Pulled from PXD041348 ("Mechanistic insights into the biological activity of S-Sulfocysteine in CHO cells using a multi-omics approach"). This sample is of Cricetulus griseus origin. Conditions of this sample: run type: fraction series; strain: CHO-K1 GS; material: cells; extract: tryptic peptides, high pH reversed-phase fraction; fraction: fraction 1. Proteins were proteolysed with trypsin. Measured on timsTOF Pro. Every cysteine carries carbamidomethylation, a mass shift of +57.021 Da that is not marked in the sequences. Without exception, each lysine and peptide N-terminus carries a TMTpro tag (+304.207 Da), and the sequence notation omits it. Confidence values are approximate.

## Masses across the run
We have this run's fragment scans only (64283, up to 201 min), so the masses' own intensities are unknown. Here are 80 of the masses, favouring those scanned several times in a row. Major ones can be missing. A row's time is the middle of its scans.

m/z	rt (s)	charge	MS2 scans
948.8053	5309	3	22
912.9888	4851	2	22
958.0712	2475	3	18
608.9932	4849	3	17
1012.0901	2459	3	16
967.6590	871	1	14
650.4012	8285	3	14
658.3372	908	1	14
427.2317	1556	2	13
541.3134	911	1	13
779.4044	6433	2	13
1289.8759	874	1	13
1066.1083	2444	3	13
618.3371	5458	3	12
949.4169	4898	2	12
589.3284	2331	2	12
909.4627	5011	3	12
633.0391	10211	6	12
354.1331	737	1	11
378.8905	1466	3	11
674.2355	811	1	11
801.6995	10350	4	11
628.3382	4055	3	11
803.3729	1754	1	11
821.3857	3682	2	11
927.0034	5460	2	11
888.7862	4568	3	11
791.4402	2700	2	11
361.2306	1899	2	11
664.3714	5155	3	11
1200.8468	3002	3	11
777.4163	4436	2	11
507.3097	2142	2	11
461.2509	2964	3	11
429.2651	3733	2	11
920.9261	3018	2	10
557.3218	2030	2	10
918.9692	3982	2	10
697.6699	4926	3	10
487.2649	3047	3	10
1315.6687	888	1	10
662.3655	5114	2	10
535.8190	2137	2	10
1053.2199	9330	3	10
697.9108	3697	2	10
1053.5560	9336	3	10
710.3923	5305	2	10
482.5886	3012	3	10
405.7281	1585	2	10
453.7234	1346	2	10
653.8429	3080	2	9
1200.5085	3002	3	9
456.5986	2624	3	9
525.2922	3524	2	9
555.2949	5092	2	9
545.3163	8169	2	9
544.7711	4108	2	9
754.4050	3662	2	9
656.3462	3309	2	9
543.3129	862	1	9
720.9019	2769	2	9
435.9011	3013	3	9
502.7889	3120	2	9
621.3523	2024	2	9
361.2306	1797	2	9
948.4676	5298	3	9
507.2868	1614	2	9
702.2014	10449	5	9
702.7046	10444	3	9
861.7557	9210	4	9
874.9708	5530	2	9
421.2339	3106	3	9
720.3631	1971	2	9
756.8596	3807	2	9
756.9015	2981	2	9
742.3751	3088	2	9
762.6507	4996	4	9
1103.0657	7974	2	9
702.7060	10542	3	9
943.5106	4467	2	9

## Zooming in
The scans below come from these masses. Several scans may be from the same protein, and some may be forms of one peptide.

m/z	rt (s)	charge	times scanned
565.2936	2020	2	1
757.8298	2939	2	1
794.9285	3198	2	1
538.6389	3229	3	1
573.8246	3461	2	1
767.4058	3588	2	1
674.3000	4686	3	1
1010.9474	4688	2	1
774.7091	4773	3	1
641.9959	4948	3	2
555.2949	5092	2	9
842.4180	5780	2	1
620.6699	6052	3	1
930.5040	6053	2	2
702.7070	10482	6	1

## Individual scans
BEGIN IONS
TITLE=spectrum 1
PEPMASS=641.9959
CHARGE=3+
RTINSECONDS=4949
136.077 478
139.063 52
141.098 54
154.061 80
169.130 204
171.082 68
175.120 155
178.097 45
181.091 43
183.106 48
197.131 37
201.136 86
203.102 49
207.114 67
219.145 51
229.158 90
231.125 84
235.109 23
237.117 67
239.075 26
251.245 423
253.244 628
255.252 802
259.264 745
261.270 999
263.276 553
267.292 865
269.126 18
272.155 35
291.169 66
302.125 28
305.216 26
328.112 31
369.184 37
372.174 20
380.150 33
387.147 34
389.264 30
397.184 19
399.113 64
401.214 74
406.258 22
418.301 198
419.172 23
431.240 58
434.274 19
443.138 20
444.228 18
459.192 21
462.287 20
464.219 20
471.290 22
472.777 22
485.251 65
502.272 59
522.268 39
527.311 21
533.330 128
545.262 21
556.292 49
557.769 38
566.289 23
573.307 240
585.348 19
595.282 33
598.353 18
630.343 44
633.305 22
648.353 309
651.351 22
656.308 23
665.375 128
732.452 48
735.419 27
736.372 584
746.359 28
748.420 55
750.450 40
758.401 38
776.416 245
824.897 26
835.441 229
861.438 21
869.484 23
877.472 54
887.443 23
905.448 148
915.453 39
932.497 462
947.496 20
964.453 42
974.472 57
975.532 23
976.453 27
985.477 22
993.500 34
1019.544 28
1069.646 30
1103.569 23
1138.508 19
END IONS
Top hit: LDDQESPVYAAQQR
Assignment confidence: high
Source protein: Paired amphipathic helix protein Sin3a (Sin3a, G3H0F0)
Fragment matches: 175.12 -> y1 +R, 431.24 -> y3 +QQ, 502.27 -> y4 +A, 573.31 -> y5 +A, 736.37 -> y6 +Y, 835.44 -> y7 +V, 932.50 -> y8 +P, 1019.54 -> y9 +S, 418.30 -> b1 +L, 533.33 -> b2 +D, 648.35 -> b3 +D, 776.42 -> b4 +Q, 905.45 -> b5 +E, 485.25 -> y4-NH3, 556.29 -> y5-NH3, 915.45 -> y8-NH3, 630.34 -> b3-H2O, 758.40 -> b4-H2O, 887.44 -> b5-H2O, 974.47 -> b6-H2O, 748.42 -> a4, 136.08 -> Imm-Y, 305.22 -> whole tag

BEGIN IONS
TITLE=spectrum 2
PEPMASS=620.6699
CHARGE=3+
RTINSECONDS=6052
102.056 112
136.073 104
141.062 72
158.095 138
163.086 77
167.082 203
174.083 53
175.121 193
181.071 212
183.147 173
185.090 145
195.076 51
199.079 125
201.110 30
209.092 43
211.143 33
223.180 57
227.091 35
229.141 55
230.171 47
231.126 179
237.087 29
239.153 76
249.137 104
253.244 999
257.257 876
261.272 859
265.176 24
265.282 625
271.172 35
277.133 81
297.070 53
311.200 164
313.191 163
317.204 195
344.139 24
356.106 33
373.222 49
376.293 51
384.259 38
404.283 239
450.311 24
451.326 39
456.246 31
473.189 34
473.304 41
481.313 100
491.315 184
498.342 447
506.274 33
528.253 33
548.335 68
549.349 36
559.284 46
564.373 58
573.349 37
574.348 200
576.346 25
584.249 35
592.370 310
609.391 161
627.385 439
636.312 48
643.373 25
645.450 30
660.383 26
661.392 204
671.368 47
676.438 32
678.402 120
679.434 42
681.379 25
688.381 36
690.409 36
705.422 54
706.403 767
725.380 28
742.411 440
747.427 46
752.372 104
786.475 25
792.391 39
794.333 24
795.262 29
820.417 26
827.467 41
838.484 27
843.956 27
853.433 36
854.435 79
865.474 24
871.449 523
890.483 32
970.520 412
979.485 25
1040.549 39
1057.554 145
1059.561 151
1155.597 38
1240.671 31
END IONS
Top hit: VSTNPSVEDEPLLR
Assignment confidence: high
Source protein: Ribonucleoside-diphosphate reductase subunit M2 (Rrm2, G3I2K8)
Fragment matches: 175.12 -> y1 +R, 498.34 -> y4 +PLL, 627.39 -> y5 +E, 742.41 -> y6 +D, 871.45 -> y7 +E, 970.52 -> y8 +V, 1057.55 -> y9 +S, 404.28 -> b1 +V, 491.32 -> b2 +S, 592.37 -> b3 +T, 706.40 -> b4 +N, 890.48 -> b6 +PS, 158.10 -> y1-NH3, 271.17 -> y2-NH3, 384.26 -> y3-NH3, 481.31 -> y4-NH3, 725.38 -> y6-NH3, 853.43 -> y7-H2O, 854.44 -> y7-NH3, 473.30 -> b2-H2O, 574.35 -> b3-H2O, 376.29 -> a1, 564.37 -> a3, 473.19 -> internal VEDE, 102.06 -> Imm-E

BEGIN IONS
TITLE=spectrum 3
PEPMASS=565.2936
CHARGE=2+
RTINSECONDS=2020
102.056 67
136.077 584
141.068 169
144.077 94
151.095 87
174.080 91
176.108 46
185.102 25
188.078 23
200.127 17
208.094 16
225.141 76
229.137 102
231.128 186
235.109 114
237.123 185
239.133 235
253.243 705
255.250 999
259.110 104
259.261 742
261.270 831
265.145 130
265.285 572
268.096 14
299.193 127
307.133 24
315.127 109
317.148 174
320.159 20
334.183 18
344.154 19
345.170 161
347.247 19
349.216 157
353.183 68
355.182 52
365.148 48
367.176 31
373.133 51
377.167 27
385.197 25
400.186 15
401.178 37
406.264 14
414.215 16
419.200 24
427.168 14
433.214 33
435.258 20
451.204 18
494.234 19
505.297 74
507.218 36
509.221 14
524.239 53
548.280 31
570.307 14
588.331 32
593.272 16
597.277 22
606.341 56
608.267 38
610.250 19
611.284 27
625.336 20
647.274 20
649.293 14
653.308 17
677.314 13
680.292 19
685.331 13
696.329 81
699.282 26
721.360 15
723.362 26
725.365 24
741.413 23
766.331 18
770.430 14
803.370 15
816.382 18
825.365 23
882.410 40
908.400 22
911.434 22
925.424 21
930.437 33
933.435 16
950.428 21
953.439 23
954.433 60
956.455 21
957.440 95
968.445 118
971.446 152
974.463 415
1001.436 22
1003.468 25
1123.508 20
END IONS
Top hit: unidentified

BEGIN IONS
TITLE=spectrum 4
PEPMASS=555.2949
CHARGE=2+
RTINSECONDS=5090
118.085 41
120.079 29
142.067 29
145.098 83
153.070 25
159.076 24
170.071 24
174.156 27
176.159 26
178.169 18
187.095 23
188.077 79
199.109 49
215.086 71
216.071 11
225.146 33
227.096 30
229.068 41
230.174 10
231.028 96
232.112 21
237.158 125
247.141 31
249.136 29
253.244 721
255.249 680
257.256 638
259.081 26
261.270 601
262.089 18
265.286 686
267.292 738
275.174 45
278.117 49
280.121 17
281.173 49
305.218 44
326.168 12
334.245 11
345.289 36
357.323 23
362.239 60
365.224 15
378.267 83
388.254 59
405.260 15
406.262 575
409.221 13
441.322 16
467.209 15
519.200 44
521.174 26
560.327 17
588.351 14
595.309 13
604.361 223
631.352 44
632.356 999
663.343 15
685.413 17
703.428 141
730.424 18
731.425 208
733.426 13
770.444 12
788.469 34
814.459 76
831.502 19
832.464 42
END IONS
Top hit: TPEVTCV
Assignment confidence: fairly high
Fragment matches: 118.09 -> y1 +V, 278.12 -> y2 +C, 406.26 -> b1 +T, 632.36 -> b3 +PE, 731.43 -> b4 +V, 832.46 -> b5 +T, 814.46 -> b5-H2O, 378.27 -> a1, 604.36 -> a3, 703.43 -> a4, 326.17 -> internal PEV

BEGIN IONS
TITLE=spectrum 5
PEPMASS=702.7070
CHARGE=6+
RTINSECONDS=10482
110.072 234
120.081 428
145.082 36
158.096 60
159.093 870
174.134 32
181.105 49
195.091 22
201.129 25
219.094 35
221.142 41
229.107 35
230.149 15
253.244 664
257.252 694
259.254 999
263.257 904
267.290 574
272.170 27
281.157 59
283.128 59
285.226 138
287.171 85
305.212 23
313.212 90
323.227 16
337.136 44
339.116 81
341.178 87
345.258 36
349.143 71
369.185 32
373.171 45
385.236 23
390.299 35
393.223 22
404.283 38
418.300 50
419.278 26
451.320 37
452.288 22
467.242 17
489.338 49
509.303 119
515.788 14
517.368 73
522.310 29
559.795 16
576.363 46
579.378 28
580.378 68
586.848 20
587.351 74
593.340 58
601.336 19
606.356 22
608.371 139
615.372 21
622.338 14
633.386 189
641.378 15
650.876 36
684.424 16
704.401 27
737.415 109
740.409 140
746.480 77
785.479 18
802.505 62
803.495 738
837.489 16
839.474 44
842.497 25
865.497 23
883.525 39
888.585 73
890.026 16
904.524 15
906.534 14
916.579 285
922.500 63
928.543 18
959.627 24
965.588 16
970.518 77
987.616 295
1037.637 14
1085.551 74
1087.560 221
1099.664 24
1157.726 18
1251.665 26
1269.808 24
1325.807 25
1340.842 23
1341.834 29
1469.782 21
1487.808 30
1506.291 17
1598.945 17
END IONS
Top hit: not identified
A peptide near this m/z would explain some peaks: FGVEQGVDMVFASFIR (3+, m/z 702.70): 509.30 -> b2, 593.34 -> y5, 608.37 -> b3, 737.42 -> b4, 740.41 -> y6, 839.47 -> y7, 922.50 -> b6, 970.52 -> y8, 1085.55 -> y9

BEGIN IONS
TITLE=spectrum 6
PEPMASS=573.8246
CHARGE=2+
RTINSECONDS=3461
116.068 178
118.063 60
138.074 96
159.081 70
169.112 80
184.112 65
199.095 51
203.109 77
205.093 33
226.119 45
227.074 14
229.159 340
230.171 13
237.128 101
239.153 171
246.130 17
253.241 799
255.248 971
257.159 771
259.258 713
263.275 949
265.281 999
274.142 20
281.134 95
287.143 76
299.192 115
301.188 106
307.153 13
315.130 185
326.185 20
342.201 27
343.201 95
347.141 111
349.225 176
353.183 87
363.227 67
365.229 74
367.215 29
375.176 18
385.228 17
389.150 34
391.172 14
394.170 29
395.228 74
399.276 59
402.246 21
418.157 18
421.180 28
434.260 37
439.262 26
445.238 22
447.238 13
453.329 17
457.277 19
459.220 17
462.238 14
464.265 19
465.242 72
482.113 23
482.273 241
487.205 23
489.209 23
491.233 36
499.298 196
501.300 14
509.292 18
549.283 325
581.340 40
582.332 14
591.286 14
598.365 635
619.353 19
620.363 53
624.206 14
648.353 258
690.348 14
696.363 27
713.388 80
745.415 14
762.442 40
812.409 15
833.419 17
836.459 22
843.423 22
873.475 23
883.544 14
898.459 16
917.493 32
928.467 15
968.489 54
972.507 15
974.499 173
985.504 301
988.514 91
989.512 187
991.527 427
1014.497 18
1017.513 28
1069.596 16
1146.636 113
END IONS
Top hit: EDVPQVR
Assignment confidence: fairly high
Source protein: Nuclear cap-binding protein subunit 1 (Ncbp1, A0A8C2MCE4)
Fragment matches: 402.25 -> y3 +QVR, 499.30 -> y4 +P, 598.37 -> y5 +V, 713.39 -> y6 +D, 434.26 -> b1 +E, 549.28 -> b2 +D, 648.35 -> b3 +V, 745.42 -> b4 +P, 873.48 -> b5 +Q, 257.16 -> y2-NH3, 482.27 -> y4-NH3, 581.34 -> y5-NH3, 696.36 -> y6-NH3, 620.36 -> a3

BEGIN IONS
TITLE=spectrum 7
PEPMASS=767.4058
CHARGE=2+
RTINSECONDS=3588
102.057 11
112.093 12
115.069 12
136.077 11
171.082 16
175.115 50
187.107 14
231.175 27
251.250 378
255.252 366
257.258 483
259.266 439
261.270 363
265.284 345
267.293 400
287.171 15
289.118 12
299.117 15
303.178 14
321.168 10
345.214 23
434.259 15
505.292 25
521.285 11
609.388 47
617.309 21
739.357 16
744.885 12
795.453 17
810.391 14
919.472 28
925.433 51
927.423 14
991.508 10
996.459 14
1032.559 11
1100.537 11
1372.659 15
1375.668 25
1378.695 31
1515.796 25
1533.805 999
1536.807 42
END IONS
Top hit: ESSMADASK
Assignment confidence: fairly high
Source protein: Paired amphipathic helix protein Sin3a (Sin3a, G3H0F0)
Fragment matches: 609.39 -> y3 +ASK, 795.45 -> y5 +AD, 1100.54 -> y8 +SSM, 434.26 -> b1 +E, 521.29 -> b2 +S, 739.36 -> b4 +SM, 810.39 -> b5 +A, 925.43 -> b6 +D, 996.46 -> b7 +A, 1533.81 -> precursor

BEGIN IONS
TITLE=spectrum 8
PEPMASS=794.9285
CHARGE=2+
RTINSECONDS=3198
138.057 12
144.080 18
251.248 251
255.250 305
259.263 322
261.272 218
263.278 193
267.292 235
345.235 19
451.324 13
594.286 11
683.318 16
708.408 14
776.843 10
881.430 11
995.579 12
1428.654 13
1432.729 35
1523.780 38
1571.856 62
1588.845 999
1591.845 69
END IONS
Top hit: CESTVQEK
Assignment confidence: low
Source protein: Condensin-2 complex subunit D3 (Ncapd3, A0A9J7FXK2), if the peptide is right
Fragment matches: 451.32 -> y1 +K, 708.41 -> y3 +QE, 995.58 -> y6 +STV, 594.29 -> b2 +CE, 881.43 -> b5 +STV, 1588.85 -> precursor

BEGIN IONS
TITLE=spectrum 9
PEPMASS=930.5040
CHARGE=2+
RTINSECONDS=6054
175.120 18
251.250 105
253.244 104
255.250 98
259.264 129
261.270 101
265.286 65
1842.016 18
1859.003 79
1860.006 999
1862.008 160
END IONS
Top hit: VSTNPSVEDEPLLR
Assignment confidence: low
Source protein: Ribonucleoside-diphosphate reductase subunit M2 (Rrm2, G3I2K8), if the peptide is right
Fragment matches: 175.12 -> y1 +R, 1860.01 -> precursor

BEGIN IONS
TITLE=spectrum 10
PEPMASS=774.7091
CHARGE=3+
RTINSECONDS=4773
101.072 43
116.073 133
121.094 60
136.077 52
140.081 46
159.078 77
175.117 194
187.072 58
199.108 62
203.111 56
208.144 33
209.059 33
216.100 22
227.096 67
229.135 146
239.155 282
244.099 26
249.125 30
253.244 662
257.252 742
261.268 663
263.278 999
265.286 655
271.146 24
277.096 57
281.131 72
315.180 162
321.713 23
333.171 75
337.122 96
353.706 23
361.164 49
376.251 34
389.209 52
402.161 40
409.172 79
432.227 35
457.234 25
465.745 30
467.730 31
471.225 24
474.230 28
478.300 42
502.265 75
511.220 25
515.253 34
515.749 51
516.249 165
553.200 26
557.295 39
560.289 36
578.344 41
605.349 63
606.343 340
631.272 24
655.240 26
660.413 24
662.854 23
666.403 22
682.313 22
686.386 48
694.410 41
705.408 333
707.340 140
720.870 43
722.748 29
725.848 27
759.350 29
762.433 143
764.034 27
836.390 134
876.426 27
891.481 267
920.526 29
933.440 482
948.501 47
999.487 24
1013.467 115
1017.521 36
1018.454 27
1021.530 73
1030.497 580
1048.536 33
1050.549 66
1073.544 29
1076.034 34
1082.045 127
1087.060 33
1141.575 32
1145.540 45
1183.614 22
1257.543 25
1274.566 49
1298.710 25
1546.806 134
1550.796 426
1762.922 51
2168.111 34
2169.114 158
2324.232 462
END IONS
Top hit: ATEVGEGTQDPPEFQEQR
Assignment confidence: high
Source protein: Gem-associated protein 7 (Gemin7, A0A9J7H8K0)
Fragment matches: 175.12 -> y1 +R, 432.23 -> y3 +EQ, 560.29 -> y4 +Q, 707.34 -> y5 +F, 836.39 -> y6 +E, 933.44 -> y7 +P, 1030.50 -> y8 +P, 515.75 -> y8²⁺, 1145.54 -> y9 +D, 376.25 -> b1 +A, 606.34 -> b3 +TE, 705.41 -> b4 +V, 762.43 -> b5 +G, 891.48 -> b6 +E, 948.50 -> b7 +G, 1013.47 -> y8-NH3, 578.34 -> a3, 402.16 -> internal GTQD, 471.23 -> internal PPEF, 631.27 -> internal PEFQE, 101.07 -> Imm-Q

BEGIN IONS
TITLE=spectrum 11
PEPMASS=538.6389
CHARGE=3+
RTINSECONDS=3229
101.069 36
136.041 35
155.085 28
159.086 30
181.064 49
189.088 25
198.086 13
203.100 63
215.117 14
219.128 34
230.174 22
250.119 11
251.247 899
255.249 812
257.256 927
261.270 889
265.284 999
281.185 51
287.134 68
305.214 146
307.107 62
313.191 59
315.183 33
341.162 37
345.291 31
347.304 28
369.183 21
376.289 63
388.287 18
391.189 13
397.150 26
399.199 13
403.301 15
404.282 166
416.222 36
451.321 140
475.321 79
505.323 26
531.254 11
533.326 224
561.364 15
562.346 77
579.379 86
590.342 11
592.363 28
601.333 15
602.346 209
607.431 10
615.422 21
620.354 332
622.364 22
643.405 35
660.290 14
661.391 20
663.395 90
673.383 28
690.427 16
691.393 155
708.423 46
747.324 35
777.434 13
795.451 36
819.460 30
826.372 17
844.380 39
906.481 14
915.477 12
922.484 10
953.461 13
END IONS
Top hit: VESAQSEQK
Assignment confidence: high
Source protein: Nuclear cap-binding protein subunit 1 (Ncbp1, A0A8C2MCE4)
Fragment matches: 451.32 -> y1 +K, 579.38 -> y2 +Q, 708.42 -> y3 +E, 795.45 -> y4 +S, 404.28 -> b1 +V, 533.33 -> b2 +E, 620.35 -> b3 +S, 691.39 -> b4 +A, 819.46 -> b5 +Q, 906.48 -> b6 +S, 561.36 -> y2-H2O, 562.35 -> y2-NH3, 777.43 -> y4-H2O, 602.35 -> b3-H2O, 673.38 -> b4-H2O, 376.29 -> a1, 505.32 -> a2, 592.36 -> a3, 663.40 -> a4, 287.13 -> internal SAQ, 305.21 -> whole tag

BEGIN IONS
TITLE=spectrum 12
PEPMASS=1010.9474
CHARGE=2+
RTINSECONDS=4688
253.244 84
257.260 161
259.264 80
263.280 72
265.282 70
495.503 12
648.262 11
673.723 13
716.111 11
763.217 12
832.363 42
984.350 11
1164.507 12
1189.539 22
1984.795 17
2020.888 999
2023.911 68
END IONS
Top hit: FNYESEDPSCPSER
Assignment confidence: low
Source protein: Anoctamin (Ano6, A0A8C2QCZ7), if the peptide is right
Fragment matches: 832.36 -> y7, 1189.54 -> b7, 2020.89 -> precursor

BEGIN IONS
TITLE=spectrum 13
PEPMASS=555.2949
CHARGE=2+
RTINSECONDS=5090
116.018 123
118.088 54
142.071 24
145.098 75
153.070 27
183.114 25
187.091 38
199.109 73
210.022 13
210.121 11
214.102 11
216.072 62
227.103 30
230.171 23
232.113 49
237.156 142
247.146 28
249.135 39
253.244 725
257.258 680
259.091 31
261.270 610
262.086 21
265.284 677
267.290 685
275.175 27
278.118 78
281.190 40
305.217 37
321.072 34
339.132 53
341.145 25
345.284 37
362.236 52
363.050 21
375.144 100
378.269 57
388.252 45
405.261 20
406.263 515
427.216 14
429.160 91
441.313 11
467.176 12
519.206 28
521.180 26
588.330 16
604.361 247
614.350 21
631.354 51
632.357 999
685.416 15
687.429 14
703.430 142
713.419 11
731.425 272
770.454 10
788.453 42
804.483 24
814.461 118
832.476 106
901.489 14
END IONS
Same precursor as scan 4 and at about the same time. Shared peaks include that scan's b1, b3, b4, b5, y1 and y2.
Top hit: TPEVTCV
Assignment confidence: fairly high
Fragment matches: 118.09 -> y1 +V, 278.12 -> y2 +C, 406.26 -> b1 +T, 632.36 -> b3 +PE, 731.43 -> b4 +V, 832.48 -> b5 +T, 614.35 -> b3-H2O, 713.42 -> b4-H2O, 814.46 -> b5-H2O, 378.27 -> a1, 604.36 -> a3, 703.43 -> a4, 804.48 -> a5, 305.22 -> whole tag

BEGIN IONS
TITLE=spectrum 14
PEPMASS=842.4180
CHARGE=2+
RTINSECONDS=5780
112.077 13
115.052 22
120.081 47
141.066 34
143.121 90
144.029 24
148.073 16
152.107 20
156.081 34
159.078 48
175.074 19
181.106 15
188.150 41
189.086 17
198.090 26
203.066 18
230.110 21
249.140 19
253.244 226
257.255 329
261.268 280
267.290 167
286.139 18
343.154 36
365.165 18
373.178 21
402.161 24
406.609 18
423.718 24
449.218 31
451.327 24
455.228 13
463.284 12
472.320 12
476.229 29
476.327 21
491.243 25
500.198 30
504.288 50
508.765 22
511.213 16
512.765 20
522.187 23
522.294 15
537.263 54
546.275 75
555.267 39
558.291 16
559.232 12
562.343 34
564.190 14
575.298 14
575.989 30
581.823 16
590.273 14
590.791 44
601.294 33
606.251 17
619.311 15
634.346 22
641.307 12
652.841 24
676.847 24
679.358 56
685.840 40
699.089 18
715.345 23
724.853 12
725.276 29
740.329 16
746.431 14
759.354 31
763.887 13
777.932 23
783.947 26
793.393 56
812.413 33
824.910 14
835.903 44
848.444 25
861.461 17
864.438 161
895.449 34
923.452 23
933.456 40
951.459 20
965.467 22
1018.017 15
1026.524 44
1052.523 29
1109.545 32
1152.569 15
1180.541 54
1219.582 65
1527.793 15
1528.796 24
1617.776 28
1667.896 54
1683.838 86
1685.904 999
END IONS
Top hit: ASSEGGASTGAGLDSL
Assignment confidence: medium
Source protein: Actin-related protein 2/3 complex subunit 1B (H671_4g11473, A0A061I6N9), if the peptide is right
Fragment matches: 575.30 -> y6, 463.28 -> b2 +AS, 679.36 -> b4 +SE, 793.39 -> b6 +GG, 864.44 -> b7 +A, 951.46 -> b8 +S, 1052.52 -> b9 +T, 1109.55 -> b10 +G, 933.46 -> b8-H2O, 1219.58 -> b12-H2O, 1683.84 -> precursor

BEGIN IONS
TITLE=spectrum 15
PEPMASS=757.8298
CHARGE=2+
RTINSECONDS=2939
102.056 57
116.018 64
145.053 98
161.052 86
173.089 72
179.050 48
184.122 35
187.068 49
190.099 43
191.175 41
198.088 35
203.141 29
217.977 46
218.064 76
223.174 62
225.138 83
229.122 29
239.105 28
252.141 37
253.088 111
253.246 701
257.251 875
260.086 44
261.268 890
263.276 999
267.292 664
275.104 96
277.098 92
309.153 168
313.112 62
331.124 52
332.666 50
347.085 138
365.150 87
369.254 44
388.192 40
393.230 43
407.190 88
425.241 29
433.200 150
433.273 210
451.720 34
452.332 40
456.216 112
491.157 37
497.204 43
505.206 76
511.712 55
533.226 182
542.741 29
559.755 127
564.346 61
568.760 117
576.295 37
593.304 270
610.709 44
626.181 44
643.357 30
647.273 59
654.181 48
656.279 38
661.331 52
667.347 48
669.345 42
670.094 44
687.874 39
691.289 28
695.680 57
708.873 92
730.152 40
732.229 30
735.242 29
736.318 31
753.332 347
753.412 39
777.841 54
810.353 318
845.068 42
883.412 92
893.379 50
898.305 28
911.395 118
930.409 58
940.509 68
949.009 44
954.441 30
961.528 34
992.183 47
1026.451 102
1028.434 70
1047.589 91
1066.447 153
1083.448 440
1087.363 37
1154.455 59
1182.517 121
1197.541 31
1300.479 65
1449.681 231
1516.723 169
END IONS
Top hit: QCCGTDGVEAN
Assignment confidence: high
Source protein: Splicing factor 3B subunit 1 (Sf3b1, G3HL16)
Fragment matches: 433.27 -> b1 +Q, 593.30 -> b2 +C, 753.33 -> b3 +C, 810.35 -> b4 +G, 911.40 -> b5 +T, 1083.45 -> b7 +DG, 1182.52 -> b8 +V, 187.07 -> y2-NH3, 883.41 -> a5, 102.06 -> Imm-E

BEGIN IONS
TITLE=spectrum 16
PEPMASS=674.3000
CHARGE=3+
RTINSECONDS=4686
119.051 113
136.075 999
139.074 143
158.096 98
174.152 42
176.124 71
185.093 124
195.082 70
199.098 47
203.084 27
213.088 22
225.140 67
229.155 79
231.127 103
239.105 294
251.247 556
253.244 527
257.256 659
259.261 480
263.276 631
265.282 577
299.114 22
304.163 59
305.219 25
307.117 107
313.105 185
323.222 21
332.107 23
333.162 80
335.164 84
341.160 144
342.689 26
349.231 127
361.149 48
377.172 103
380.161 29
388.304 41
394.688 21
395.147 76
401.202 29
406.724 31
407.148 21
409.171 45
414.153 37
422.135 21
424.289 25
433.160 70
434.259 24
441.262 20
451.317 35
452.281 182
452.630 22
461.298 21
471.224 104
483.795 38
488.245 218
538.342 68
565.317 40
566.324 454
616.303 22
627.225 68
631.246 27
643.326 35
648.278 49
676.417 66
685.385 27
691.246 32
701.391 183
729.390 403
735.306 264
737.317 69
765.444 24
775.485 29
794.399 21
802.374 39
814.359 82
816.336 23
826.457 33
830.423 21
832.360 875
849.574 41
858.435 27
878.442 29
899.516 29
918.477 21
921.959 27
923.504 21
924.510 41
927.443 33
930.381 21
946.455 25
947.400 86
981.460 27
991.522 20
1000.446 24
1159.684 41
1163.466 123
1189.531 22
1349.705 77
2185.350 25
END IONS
Top hit: FNYESEDPSCPSER
Assignment confidence: high
Source protein: Anoctamin (Ano6, A0A8C2QCZ7)
Fragment matches: 304.16 -> y2 +ER, 488.25 -> y4 +PS, 648.28 -> y5 +C, 735.31 -> y6 +S, 832.36 -> y7 +P, 947.40 -> y8 +D, 1163.47 -> y10 +SE, 452.28 -> b1 +F, 566.32 -> b2 +N, 729.39 -> b3 +Y, 858.44 -> b4 +E, 1189.53 -> b7 +SED, 471.22 -> y4-NH3, 631.25 -> y5-NH3, 814.36 -> y7-H2O, 927.44 -> b5-H2O, 424.29 -> a1, 701.39 -> a3, 332.11 -> internal SED, 136.08 -> Imm-Y

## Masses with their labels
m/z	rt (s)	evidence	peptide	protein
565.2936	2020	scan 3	no label	-
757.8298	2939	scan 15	QCCGTDGVEAN	Sf3b1
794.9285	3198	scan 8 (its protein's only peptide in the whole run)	CESTVQEK (uncertain)	Ncapd3, if the peptide is right (rests on one peptide)
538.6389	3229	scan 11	VESAQSEQK	Ncbp1
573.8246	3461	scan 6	EDVPQVR	Ncbp1
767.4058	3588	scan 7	ESSMADASK	Sin3a
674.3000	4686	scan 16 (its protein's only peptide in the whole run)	FNYESEDPSCPSER	Ano6 (rests on one peptide)
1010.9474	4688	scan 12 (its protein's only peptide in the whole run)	FNYESEDPSCPSER (uncertain)	Ano6, if the peptide is right (rests on one peptide)
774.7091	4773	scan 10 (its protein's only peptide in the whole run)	ATEVGEGTQDPPEFQEQR	Gemin7 (rests on one peptide)
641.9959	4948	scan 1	LDDQESPVYAAQQR	Sin3a
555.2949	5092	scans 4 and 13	TPEVTCV	-
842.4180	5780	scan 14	ASSEGGASTGAGLDSL (uncertain)	Actin-related protein 2/3 complex subunit 1B (A0A061I6N9), if the peptide is right
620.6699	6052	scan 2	VSTNPSVEDEPLLR	Rrm2
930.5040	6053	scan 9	VSTNPSVEDEPLLR (uncertain)	Rrm2, if the peptide is right
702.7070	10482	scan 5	no label	-

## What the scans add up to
- Scans 1 and 7: 2 peptides of Paired amphipathic helix protein Sin3a (Sin3a, G3H0F0). These scans cover residues 5-18 and 450-458 of its 1274 residues.
- Scans 6 and 11: 2 peptides of Nuclear cap-binding protein subunit 1 (Ncbp1, A0A8C2MCE4). These scans cover residues 160-166 and 700-708 of its 791 residues.